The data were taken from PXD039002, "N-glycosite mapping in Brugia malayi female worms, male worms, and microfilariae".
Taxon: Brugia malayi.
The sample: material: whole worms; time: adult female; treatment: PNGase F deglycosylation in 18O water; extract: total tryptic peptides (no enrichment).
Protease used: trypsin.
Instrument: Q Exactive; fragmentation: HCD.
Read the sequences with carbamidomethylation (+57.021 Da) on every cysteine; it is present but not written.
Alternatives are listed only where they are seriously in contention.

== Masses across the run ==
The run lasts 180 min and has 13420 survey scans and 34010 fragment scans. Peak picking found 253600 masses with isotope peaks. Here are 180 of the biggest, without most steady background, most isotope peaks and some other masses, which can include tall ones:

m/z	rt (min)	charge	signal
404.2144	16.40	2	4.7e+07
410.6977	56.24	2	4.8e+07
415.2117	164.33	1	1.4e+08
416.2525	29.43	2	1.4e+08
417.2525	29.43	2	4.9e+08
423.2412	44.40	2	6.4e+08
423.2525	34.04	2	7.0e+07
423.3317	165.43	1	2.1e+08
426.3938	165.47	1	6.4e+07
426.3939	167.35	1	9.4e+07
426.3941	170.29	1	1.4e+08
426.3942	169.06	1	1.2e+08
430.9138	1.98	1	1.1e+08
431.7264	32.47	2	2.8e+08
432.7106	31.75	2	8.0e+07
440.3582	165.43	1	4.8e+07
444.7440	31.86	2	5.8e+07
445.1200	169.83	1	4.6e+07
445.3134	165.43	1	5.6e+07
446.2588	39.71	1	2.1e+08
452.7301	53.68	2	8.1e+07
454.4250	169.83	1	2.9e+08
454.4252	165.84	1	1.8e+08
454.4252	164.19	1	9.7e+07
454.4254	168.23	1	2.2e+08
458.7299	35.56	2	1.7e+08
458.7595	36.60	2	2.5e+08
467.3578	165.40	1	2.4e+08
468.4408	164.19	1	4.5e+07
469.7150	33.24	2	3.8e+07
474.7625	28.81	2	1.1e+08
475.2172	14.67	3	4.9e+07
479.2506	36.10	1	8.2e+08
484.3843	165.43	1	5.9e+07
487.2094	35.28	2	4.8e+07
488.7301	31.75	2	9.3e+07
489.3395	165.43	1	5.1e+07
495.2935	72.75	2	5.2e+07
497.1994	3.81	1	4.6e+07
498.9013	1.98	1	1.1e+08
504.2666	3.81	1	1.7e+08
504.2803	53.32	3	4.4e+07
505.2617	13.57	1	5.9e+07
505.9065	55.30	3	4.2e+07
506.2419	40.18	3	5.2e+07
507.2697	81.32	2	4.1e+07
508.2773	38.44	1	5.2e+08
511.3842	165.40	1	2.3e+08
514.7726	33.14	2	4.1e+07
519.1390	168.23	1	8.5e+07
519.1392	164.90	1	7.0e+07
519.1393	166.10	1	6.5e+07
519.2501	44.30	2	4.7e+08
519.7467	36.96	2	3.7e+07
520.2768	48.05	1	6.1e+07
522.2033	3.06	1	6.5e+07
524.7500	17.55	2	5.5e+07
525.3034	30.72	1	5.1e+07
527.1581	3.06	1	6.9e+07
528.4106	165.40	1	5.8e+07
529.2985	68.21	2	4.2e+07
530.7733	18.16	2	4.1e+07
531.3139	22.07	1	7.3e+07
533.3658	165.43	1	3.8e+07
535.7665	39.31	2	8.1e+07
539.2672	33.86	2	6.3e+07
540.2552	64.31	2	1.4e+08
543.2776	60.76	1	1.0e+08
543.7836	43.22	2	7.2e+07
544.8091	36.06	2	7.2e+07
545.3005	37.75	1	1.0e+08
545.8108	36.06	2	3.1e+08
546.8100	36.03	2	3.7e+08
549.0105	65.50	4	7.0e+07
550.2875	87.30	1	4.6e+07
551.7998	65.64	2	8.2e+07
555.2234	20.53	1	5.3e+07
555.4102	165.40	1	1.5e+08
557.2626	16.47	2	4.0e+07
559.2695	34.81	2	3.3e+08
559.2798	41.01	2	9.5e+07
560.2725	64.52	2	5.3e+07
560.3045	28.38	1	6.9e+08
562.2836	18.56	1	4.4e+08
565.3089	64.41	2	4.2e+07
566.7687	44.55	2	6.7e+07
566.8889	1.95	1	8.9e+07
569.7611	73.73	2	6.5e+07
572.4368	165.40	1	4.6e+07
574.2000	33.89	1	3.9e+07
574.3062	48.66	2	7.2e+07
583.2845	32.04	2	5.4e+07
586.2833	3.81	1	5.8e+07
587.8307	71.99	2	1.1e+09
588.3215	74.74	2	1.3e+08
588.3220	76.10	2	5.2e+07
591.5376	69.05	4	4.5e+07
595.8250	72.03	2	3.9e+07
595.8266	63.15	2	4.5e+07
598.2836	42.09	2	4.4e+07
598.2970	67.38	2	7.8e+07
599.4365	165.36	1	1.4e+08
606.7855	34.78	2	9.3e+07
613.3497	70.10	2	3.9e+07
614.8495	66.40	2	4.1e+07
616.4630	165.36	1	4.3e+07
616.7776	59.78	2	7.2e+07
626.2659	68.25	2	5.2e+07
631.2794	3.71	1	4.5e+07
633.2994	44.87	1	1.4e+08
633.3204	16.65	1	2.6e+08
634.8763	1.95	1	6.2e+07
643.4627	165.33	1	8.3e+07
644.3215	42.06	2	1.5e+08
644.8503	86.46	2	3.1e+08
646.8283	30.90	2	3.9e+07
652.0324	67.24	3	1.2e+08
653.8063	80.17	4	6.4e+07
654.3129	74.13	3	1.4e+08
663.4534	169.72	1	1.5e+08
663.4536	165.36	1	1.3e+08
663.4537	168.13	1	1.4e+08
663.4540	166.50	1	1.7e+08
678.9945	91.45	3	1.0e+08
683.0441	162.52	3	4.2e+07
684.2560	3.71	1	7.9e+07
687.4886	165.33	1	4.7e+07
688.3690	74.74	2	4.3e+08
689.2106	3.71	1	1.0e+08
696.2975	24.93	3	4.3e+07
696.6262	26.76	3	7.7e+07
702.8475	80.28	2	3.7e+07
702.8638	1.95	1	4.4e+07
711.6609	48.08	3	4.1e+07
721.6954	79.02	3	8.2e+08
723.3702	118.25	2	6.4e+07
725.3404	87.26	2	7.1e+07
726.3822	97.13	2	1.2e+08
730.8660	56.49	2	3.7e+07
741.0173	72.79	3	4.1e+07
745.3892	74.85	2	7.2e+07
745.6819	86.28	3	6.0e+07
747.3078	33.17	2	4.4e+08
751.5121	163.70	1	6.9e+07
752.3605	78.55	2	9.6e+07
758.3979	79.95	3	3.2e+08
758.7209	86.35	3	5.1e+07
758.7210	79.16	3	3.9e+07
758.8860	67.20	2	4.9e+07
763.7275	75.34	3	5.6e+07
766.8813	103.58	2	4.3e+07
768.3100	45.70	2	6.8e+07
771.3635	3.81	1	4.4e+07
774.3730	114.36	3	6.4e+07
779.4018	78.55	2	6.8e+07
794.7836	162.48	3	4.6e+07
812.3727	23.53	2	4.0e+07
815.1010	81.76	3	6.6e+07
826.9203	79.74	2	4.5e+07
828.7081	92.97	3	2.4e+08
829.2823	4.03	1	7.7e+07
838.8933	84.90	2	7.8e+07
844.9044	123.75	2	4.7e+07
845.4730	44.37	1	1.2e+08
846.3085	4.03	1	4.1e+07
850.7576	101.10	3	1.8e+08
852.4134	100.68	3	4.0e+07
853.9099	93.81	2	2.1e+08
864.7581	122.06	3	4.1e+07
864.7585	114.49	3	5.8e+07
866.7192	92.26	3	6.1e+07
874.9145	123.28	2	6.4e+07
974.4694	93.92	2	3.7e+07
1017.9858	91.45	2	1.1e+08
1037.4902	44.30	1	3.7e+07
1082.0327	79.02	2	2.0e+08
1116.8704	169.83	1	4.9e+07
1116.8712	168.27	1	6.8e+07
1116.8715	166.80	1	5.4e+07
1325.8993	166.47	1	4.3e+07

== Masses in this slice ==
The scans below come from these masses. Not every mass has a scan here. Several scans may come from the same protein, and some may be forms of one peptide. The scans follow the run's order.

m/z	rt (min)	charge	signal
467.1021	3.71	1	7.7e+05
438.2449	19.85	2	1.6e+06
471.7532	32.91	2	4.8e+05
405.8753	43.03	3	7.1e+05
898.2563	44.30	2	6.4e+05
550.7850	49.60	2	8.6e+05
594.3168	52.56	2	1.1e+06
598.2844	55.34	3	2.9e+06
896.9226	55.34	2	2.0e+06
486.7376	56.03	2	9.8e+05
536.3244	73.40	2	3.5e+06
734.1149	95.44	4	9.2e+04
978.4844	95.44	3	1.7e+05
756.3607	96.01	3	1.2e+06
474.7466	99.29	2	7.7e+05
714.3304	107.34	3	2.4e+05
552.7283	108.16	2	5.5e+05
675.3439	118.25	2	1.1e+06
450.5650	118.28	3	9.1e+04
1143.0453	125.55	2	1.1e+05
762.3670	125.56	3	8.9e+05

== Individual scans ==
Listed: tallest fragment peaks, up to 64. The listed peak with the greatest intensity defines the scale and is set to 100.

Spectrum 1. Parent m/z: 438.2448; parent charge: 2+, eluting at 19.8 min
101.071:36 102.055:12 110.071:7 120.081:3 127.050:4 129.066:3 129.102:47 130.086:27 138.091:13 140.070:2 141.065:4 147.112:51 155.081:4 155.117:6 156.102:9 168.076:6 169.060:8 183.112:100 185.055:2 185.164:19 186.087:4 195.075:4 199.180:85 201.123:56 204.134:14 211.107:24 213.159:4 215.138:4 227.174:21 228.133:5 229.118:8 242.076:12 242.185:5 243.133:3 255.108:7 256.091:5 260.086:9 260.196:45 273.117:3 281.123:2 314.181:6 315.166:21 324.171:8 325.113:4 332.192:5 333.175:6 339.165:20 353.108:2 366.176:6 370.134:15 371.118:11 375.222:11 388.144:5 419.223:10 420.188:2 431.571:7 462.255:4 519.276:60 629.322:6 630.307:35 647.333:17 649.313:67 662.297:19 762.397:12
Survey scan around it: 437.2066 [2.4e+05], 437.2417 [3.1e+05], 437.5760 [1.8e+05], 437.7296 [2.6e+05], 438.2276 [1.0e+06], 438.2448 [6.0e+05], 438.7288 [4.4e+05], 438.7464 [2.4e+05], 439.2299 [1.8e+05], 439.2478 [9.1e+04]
Hits:
1) LIETSQGK: very strong
Protein: Bm7154, isoform b (Bma-clp-1.2, A0A0K0JR49)
Fragment assignments: a2+ (199.180) | y6+ (649.313) | y1+ (147.112) | y1-H2O+ (129.102) | imm Q (101.071) | y1-NH3+ (130.086) | b2+ (227.174) | y3-NH3+ (315.166) | y2+ (204.134) | y7+ (762.397) | imm E (102.055) | y4+ (419.223) | int SQG-H2O (255.108) | y3-H2O+ (314.181) | y3+ (332.192) | int SQG (273.117)

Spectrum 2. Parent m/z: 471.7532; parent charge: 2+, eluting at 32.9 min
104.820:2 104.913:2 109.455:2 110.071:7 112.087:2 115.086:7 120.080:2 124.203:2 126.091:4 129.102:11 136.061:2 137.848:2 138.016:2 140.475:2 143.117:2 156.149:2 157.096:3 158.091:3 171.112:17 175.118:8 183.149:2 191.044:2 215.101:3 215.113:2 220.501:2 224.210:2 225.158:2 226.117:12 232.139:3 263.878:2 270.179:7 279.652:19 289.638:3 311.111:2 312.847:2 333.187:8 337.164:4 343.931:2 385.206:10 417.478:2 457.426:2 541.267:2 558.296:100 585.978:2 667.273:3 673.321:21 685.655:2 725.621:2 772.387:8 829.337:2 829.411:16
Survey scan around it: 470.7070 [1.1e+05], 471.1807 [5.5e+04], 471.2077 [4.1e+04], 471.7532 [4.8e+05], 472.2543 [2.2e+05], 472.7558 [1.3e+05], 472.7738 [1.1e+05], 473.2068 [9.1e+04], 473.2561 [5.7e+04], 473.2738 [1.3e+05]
Hits:
1) LGVDPQTGR: very strong
Protein: Bm7154, isoform b (Bma-clp-1.2, A0A0K0JR49)
Fragment assignments: y5+ (558.296) | y6+ (673.321) | y5++ (279.652) | b2+ (171.112) | y8+ (829.411) | int PQ (226.117) | int GV-CO (129.102) | b4+ (385.206) | y3+ (333.187) | y1+ (175.118) | y7+ (772.387) | b3+ (270.179) | y6++ (337.164) | int GV (157.096) | y1-NH3+ (158.091) | y2+ (232.139) | int VD (215.101) | y5-NH3+ (541.267) | imm R-NH3 (112.087) | a2+ (143.117) | y2-NH3+ (215.113)

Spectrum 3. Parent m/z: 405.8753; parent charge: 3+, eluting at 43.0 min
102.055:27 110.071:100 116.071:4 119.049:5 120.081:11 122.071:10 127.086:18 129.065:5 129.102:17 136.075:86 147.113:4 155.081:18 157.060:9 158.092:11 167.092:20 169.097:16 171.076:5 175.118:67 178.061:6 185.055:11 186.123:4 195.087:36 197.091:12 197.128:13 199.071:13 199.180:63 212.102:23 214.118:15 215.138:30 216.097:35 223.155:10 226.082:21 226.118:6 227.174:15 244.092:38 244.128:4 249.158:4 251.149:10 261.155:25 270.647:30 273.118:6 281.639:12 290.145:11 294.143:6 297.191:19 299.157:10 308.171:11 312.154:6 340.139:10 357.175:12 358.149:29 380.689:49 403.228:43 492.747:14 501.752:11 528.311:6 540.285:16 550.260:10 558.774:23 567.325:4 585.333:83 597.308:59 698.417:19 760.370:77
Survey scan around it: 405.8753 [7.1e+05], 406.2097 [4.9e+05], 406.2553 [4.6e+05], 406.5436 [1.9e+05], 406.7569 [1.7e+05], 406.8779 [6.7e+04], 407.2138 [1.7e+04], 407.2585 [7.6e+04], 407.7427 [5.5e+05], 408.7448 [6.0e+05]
Hits:
1) VNEIYGHLDR: very strong
Protein: Bm7154, isoform b (Bma-clp-1.2, A0A0K0JR49)
Fragment assignments: imm H (110.071) | imm Y (136.075) | y6+ (760.370) | y1+ (175.118) | y5+ (597.308) | y6++ (380.689) | y3+ (403.228) | int NE (244.092) | int GH (195.087) | int NE-CO (216.097) | y4++ (270.647) | int YGH (358.149) | imm E (102.055) | y9++ (558.774) | int NE-H2O (226.082) | int GH-CO (167.092) | y4+ (540.285) | b2+ (214.118) | y8-H2O++ (492.747) | b2-NH3+ (197.091) | int NEI (357.175) | y1-NH3+ (158.092) | y8++ (501.752) | int GHL (308.171) | y2+ (290.145) | y5++ (299.157) | y9-NH3++ (550.260) | int HL-CO (223.155) | int HL (251.149) | y2-NH3+ (273.118) | a2+ (186.123)

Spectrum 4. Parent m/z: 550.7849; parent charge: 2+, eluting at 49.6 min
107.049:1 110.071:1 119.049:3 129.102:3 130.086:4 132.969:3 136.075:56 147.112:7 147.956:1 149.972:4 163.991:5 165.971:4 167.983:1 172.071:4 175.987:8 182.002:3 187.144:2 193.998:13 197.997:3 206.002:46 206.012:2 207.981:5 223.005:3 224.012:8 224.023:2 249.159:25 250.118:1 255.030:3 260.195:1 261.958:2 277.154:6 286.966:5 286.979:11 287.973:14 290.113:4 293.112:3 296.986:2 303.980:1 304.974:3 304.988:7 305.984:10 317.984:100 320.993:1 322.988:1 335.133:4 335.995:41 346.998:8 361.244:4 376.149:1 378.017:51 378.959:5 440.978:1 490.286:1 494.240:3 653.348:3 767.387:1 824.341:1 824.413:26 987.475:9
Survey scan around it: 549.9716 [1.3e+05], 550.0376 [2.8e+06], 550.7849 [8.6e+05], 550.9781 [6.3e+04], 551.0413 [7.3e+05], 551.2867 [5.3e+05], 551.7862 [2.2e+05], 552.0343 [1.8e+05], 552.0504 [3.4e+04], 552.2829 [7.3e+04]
Hits:
1) LYGNYETLK: very strong
Protein: Bm7154, isoform b (Bma-clp-1.2, A0A0K0JR49)
Fragment assignments: imm Y (136.075) | y7+ (824.413) | a2+ (249.159) | y8+ (987.475) | y1+ (147.112) | b2+ (277.154) | y1-NH3+ (130.086) | y3+ (361.244) | int YGN (335.133) | y5+ (653.348) | y1-H2O+ (129.102) | y8++ (494.240) | y4+ (490.286) | y2+ (260.195) | b7-NH3+ (824.341) | y6+ (767.387)

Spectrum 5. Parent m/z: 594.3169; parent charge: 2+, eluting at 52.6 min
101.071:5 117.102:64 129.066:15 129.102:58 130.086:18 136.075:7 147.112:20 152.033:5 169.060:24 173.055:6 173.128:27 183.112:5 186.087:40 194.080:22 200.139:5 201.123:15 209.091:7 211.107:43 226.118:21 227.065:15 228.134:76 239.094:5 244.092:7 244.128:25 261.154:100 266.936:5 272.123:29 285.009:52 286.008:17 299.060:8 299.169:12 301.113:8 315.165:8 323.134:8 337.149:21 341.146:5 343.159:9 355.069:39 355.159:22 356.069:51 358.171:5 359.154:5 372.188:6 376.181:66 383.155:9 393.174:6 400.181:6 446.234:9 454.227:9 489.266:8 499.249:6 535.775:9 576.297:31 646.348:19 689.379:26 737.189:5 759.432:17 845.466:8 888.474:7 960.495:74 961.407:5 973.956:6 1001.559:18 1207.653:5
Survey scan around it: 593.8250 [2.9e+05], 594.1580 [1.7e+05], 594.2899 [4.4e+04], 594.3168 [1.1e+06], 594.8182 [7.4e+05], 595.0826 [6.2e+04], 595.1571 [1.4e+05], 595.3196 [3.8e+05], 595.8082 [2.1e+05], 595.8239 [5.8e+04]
Hits:
1) VQDGVLSIN[Deamidated]NK: very strong
Protein: Bm12956 (Bm12956, A0A0K0IWE1)
Fragment assignments: y2+ (261.154) | b2+ (228.134) | y9+ (960.495) | y3+ (376.181) | y1-H2O+ (129.102) | b2-NH3+ (211.107) | y5+ (576.297) | int DGV (272.123) | int LS-CO (173.128) | y6+ (689.379) | y2-NH3+ (244.128) | y1+ (147.112) | y1-NH3+ (130.086) | int LS (201.123) | b3+ (343.159) | b4-NH3+ (383.155) | y10-H2O++ (535.775) | y8+ (845.466) | a3+ (315.165) | int QDG (301.113) | y4+ (489.266) | int QD (244.092) | b4+ (400.181) | a4+ (372.188) | int DG (173.055) | b5+ (499.249) | y3-NH3+ (359.154) | imm Q (101.071) | a2+ (200.139) | int LS-H2O (183.112) | y3-H2O+ (358.171)

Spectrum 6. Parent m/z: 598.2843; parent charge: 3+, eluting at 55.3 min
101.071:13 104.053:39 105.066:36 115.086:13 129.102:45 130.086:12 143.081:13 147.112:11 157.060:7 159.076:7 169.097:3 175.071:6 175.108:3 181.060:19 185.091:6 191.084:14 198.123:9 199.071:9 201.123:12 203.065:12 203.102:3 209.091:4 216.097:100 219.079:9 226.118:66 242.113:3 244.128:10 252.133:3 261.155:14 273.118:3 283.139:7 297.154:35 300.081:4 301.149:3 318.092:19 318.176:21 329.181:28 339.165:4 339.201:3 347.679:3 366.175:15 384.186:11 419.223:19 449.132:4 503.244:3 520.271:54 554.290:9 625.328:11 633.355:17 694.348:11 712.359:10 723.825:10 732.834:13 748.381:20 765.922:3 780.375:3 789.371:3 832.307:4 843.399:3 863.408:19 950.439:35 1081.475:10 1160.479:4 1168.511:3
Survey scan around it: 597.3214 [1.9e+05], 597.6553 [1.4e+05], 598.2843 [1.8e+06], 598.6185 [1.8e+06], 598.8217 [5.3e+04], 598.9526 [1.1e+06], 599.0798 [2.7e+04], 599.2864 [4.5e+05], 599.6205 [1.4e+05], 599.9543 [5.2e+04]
Hits:
1) SQLPQASMSDDITTGNK: very strong
Protein: Bm12956 (Bm12956, A0A0K0IWE1)
Fragment assignments: b2+ (216.097) | int PQ (226.118) | y5+ (520.271) | y1-H2O+ (129.102) | imm M (104.053) | y9+ (950.439) | int PQA (297.154) | b3+ (329.181) | y3+ (318.176) | y7+ (748.381) | y8+ (863.408) | y4+ (419.223) | int SDD (318.092) | y6+ (633.355) | int SM-CO (191.084) | y2+ (261.155) | y14++ (732.834) | imm Q (101.071) | y1-NH3+ (130.086) | int SD (203.065) | b7-H2O+ (694.348) | b6+ (625.328) | int PQAS (384.186) | y1+ (147.112) | y14-H2O++ (723.825) | b7+ (712.359) | y2-NH3+ (244.128) | y10+ (1081.475) | int PQ-CO (198.123) | int SM (219.079) | b2-NH3+ (199.071) | b5+ (554.290) | int AS (159.076) | int SD-CO (175.071) | int TT-H2O (185.091) | b11+ (1160.479) | int MSDD (449.132) | int SDD-H2O (300.081) | int QLP (339.201) | y15-H2O++ (780.375) | int TGN (273.118) | int TT (203.102) | y15++ (789.371) | y3-NH3+ (301.149) | int TT-CO (175.108) | y11+ (1168.511) | y5-NH3+ (503.244) | b8+ (843.399)

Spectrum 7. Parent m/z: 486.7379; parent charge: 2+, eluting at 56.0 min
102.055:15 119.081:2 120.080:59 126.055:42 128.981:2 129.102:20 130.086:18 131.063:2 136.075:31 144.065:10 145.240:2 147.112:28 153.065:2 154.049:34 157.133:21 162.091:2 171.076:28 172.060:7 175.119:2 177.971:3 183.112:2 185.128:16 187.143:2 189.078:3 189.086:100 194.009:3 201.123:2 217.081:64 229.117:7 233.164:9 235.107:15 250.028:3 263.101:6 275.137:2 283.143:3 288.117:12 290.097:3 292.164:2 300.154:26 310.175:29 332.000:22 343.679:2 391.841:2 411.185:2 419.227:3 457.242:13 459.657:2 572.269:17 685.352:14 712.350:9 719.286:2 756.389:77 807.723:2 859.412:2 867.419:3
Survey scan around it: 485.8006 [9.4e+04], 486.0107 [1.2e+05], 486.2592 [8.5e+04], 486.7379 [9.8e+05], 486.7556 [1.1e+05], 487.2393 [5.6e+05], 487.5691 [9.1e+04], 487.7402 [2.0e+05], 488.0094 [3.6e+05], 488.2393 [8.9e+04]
Hits:
1) SEALDFYK: very strong
Protein: Bm7154, isoform b (Bma-clp-1.2, A0A0K0JR49)
Fragment assignments: a2+ (189.086) | y6+ (756.389) | b2+ (217.081) | imm F (120.080) | imm Y (136.075) | y2+ (310.175) | y1+ (147.112) | int ALD (300.154) | int AL-CO (157.133) | y1-H2O+ (129.102) | y1-NH3+ (130.086) | y4+ (572.269) | int AL (185.128) | int DF-CO (235.107) | imm E (102.055) | y5+ (685.352) | y3+ (457.242) | b3+ (288.117) | int LD (229.117) | int DF (263.101) | y7-H2O+ (867.419) | int LD-CO (201.123) | y2-H2O+ (292.164)

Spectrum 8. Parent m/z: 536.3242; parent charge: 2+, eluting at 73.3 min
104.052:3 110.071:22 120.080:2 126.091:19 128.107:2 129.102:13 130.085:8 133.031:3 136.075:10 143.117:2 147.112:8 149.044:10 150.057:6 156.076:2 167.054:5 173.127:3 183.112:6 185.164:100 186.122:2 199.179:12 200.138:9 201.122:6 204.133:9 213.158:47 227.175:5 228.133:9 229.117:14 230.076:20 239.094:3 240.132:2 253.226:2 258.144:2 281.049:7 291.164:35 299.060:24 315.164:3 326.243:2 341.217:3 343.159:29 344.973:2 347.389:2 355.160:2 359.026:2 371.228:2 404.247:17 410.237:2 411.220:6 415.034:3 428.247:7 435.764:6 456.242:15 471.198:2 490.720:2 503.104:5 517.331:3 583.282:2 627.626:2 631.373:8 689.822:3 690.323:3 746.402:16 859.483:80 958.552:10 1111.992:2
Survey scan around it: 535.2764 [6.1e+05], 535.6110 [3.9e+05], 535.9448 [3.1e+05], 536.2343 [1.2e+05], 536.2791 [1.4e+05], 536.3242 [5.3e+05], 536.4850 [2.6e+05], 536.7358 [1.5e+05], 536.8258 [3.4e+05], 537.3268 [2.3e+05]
Hits:
1) IVLDNIISGK: very strong
Protein: Bm7154, isoform b (Bma-clp-1.2, A0A0K0JR49)
Fragment assignments: a2+ (185.164) | y8+ (859.483) | b2+ (213.158) | y3+ (291.164) | int LDN (343.159) | int DN (230.076) | y4+ (404.247) | y7+ (746.402) | int LDNI (456.242) | int LD (229.117) | y1-H2O+ (129.102) | int II-CO (199.179) | y9+ (958.552) | int NI (228.133) | y2+ (204.133) | int NI-CO (200.138) | y1+ (147.112) | y1-NH3+ (130.085) | y6+ (631.373) | int NIIS (428.247) | int IS (201.122) | int IS-H2O (183.112) | int II (227.175) | y5+ (517.331) | int IS-CO (173.127) | int NII (341.217) | int ISG-H2O (240.132) | int IISG (371.228) | y2-H2O+ (186.122) | int ISG (258.144) | b3+ (326.243)

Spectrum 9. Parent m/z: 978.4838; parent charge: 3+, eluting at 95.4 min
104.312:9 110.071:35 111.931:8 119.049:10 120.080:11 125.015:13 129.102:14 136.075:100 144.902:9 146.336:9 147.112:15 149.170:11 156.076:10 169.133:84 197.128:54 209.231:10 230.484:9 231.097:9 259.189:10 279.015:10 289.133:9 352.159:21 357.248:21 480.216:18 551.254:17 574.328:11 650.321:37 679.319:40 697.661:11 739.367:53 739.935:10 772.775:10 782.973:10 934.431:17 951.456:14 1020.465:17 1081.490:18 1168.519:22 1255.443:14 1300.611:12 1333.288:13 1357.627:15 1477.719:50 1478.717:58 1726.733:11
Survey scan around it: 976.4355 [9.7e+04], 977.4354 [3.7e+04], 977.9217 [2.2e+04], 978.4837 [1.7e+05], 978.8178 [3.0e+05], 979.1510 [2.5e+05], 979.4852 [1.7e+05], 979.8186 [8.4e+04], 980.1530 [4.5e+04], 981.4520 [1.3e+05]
Hits:
1) VDHQAVTEASYVGVPVISFCNTDSPLK: very strong
Protein: Small ribosomal subunit protein uS2 (Bm1_41245, A8Q2H5)
Fragment assignments: imm Y (136.075) | int VP-CO (169.133) | y13+ M+1 (1478.717) | int VP (197.128) | y13++ (739.367) | y13+ (1477.719) | b13++ (679.319) | b6+ (650.321) | imm H (110.071) | y10+ (1168.519) | y3+ (357.248) | b3+ (352.159) | b4+ (480.216) | y9+ (1081.490) | b10-H2O+ (1020.465) | b5+ (551.254) | y8+ (934.431) | b13+ (1357.627) | y1+ (147.112) | y1-H2O+ (129.102) | b9+ (951.456) | b12+ (1300.611) | imm F (120.080) | int TE (231.097)

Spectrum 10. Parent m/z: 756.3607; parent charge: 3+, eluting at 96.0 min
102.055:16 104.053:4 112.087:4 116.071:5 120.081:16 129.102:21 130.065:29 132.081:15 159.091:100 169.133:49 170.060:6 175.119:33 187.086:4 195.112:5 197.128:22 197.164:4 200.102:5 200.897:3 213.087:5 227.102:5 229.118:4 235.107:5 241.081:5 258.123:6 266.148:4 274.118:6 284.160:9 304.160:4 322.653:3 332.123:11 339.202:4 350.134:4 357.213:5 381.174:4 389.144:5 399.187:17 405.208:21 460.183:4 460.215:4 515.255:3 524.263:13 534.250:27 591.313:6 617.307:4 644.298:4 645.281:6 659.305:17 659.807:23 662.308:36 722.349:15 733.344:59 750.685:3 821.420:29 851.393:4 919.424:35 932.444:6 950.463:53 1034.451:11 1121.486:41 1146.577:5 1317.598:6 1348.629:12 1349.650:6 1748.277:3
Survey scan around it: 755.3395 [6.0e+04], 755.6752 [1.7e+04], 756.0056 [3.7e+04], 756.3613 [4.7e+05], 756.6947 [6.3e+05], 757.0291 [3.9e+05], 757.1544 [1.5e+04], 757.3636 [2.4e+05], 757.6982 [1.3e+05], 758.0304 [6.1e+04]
Hits:
1) KLDFSMVEPVSDWAQETER: very strong
Protein: Small ribosomal subunit protein uS2 (Bm1_41245, A8Q2H5)
Fragment assignments: imm W (159.091) | y6+ (733.344) | b8+ (950.463) | int PV-CO (169.133) | y9+ (1121.486) | y5+ (662.308) | y7+ (919.424) | y1+ (175.119) | b7+ (821.420) | y4+ (534.250) | y11++ M+1 (659.807) | int PV (197.128) | y3+ (405.208) | int PVSD (399.187) | y11++ (659.305) | imm E (102.055) | imm F (120.081) | b6+ (722.349) | b9++ (524.263) | b12+ (1348.629) | y8+ (1034.451) | int DFS-H2O (332.123) | int PVS (284.160) | b5+ (591.313) | y5-NH3+ (645.281) | b8-H2O+ (932.444) | int WA (258.123) | y11+ (1317.598) | int FS (235.107) | b3+ (357.213) | int AQ (200.102) | b10+ (1146.577) | int EP (227.102) | int SDW (389.144) | int LD (229.118) | y2+ (304.160) | y7++ (460.215) | b11++ (617.307) | imm M (104.053) | int DFS (350.134) | y5-H2O+ (644.298) | b3-H2O+ (339.202) | imm R-NH3 (112.087) | int SDWA (460.183) | int PVS-H2O (266.148) | y5-H2O++ (322.653) | parent-NH3+++ (750.685) | b9-H2O++ (515.255)

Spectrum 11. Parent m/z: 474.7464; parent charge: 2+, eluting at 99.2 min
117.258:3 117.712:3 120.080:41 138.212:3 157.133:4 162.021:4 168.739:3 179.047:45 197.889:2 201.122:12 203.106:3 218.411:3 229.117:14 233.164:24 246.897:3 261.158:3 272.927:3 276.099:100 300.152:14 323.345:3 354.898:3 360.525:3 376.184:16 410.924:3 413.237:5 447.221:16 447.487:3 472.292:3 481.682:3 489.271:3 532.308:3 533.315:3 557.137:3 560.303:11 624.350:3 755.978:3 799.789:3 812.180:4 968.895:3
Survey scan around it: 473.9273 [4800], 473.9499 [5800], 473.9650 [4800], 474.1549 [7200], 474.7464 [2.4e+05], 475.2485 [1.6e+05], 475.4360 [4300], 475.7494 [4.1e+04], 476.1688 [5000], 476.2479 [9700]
Hits:
1) FIDIAIPC: very strong
Protein: Small ribosomal subunit protein uS2 (Bm1_41245, A8Q2H5)
Fragment assignments: y2+ (276.099) | y1+ (179.047) | imm F (120.080) | a2+ (233.164) | b3+ (376.184) | int ID (229.117) | int DIA (300.152) | int ID-CO (201.122) | b5+ (560.303) | int IDIA (413.237) | b2+ (261.158) | b4+ (489.271) | a5+ (532.308)

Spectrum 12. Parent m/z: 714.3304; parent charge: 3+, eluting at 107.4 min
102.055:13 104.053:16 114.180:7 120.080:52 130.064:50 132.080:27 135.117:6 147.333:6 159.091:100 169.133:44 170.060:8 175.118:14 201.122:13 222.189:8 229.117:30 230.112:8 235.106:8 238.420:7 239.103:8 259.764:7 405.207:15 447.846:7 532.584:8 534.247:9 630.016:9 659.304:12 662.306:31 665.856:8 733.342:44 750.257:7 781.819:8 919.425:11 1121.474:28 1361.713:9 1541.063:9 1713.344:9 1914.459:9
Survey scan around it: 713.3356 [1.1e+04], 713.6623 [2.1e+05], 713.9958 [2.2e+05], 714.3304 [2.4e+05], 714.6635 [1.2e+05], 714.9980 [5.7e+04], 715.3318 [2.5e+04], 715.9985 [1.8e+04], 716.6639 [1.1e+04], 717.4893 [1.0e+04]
Hits:
1) LDFSMVEPVSDWAQETER isolated at M+2: very strong
Protein: Small ribosomal subunit protein uS2 (Bm1_41245, A8Q2H5)
Fragment assignments: imm W (159.091) | imm F (120.080) | y6+ (733.342) | y5+ (662.306) | b2+ (229.117) | y9+ (1121.474) | imm M (104.053) | y3+ (405.207) | y1+ (175.118) | imm E (102.055) | a2+ (201.122) | y11++ (659.304) | b8+ (919.425) | y4+ (534.247) | int FS (235.106)

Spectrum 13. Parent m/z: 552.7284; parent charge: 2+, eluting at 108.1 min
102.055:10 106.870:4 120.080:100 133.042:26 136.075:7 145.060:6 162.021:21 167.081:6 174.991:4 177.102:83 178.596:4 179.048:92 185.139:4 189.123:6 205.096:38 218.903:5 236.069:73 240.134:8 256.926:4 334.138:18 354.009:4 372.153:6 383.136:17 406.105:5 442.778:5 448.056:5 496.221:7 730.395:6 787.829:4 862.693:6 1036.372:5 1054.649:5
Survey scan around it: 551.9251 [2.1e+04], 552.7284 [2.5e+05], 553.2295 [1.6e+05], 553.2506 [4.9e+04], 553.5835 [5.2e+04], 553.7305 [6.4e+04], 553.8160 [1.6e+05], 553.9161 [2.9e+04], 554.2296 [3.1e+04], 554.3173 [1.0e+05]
Hits:
1) GFEMGSLFGC: very strong
Protein: Bm7154, isoform b (Bma-clp-1.2, A0A0K0JR49)
Fragment assignments: imm F (120.080) | y1+ (179.048) | a2+ (177.102) | y2+ (236.069) | b2+ (205.096) | imm C(cam) (133.042) | b3+ (334.138) | y3+ (383.136) | imm E (102.055) | y4+ (496.221) | int GS (145.060)

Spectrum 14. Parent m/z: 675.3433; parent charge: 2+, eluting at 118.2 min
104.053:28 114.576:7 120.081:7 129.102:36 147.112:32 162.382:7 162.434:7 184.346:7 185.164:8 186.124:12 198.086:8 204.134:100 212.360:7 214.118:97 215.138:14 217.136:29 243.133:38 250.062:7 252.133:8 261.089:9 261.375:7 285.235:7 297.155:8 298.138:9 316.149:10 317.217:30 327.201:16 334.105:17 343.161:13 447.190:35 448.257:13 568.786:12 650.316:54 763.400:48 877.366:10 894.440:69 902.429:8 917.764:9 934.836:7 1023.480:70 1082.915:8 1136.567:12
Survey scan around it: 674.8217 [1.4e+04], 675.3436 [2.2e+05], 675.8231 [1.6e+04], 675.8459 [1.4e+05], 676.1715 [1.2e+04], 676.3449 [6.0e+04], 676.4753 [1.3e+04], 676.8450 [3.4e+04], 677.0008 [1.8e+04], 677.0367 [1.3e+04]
Hits:
1) GGVIEMLSDMIGK: very strong
Protein: Bm7154, isoform b (Bma-clp-1.2, A0A0K0JR49)
Fragment assignments: y2+ (204.134) | b3+ (214.118) | y9+ (1023.480) | y8+ (894.440) | y6+ (650.316) | y7+ (763.400) | int IE (243.133) | y1-H2O+ (129.102) | int MLSD (447.190) | y1+ (147.112) | y3+ (317.217) | imm M (104.053) | int SDM (334.105) | b4+ (327.201) | int IE-CO (215.138) | y4+ (448.257) | y10+ (1136.567) | y10++ (568.786) | a3+ (186.124) | int LSD (316.149) | int EM (261.089) | int LSD-H2O (298.138) | b9+ (902.429)

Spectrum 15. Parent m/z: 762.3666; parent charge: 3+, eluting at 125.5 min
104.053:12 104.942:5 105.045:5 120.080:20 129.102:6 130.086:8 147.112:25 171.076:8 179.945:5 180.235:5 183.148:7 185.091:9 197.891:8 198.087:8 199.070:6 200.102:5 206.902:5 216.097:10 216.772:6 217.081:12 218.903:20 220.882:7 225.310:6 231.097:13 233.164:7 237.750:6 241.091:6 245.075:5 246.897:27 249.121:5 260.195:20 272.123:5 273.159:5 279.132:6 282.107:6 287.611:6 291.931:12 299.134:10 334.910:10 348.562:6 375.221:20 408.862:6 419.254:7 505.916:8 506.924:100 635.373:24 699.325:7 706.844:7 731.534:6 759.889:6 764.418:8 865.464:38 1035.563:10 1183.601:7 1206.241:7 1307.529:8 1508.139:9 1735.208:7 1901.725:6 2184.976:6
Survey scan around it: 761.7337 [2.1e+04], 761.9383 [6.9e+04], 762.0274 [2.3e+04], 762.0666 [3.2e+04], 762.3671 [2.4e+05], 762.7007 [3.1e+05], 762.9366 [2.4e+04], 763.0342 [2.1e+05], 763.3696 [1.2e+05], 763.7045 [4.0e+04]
Hits:
1) GGTTSEALEDMTGGLTEFIDLK: strong
Protein: Bm7154, isoform b (Bma-clp-1.2, A0A0K0JR49)
Fragment assignments: y7+ (865.464) | y1+ (147.112) | y5+ (635.373) | y2+ (260.195) | y3+ (375.221) | imm F (120.080) | imm M (104.053) | b4-H2O+ (299.134) | y9+ (1035.563) | b3+ (216.097) | y1-NH3+ (130.086) | y6+ (764.418) | b14+ (1307.529) | b3-H2O+ (198.087) | b8-H2O+ (699.325) | y1-H2O+ (129.102)

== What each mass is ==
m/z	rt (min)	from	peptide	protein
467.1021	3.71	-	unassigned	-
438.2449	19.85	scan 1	LIETSQGK	Bma-clp-1.2
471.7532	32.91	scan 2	LGVDPQTGR	Bma-clp-1.2
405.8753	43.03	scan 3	VNEIYGHLDR	Bma-clp-1.2
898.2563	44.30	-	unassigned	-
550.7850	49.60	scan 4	LYGNYETLK	Bma-clp-1.2
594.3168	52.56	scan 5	VQDGVLSIN[Deamidated]NK	Bm12956 (A0A0K0IWE1)
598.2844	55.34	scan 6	SQLPQASMSDDITTGNK	Bm12956 (A0A0K0IWE1)
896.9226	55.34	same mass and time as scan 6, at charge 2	SQLPQASMSDDITTGNK	Bm12956 (A0A0K0IWE1)
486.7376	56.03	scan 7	SEALDFYK	Bma-clp-1.2
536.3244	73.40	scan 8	IVLDNIISGK	Bma-clp-1.2
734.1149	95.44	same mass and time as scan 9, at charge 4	VDHQAVTEASYVGVPVISFCNTDSPLK	Bm1_41245
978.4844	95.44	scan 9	VDHQAVTEASYVGVPVISFCNTDSPLK	Bm1_41245
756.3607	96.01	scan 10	KLDFSMVEPVSDWAQETER	Bm1_41245
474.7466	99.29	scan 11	FIDIAIPC	Bm1_41245
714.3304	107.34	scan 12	LDFSMVEPVSDWAQETER isolated at M+2	Bm1_41245
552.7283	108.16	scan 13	GFEMGSLFGC	Bma-clp-1.2
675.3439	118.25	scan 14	GGVIEMLSDMIGK	Bma-clp-1.2
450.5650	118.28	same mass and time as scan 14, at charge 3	GGVIEMLSDMIGK	Bma-clp-1.2
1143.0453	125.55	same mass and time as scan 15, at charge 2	GGTTSEALEDMTGGLTEFIDLK	Bma-clp-1.2
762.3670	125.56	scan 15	GGTTSEALEDMTGGLTEFIDLK	Bma-clp-1.2

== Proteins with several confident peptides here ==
- Scans 1, 2, 3, 4, 7, 8, 13, 14 and 15: 9 peptides of Bm7154, isoform b (Bma-clp-1.2, A0A0K0JR49). These scans cover residues 95-107, 113-121, 147-156, 182-189, 338-368, 381-390, 420-427 and 613-622 of its 682 residues.
- Scans 5 and 6: 2 peptides of Bm12956 (Bm12956, A0A0K0IWE1). These scans cover residues 43-53 and 107-123 of its 147 residues.
- Scans 9, 10, 11 and 12: 4 peptides of Small ribosomal subunit protein uS2 (Bm1_41245, A8Q2H5). These scans cover residues 129-163 and 262-280 of its 301 residues.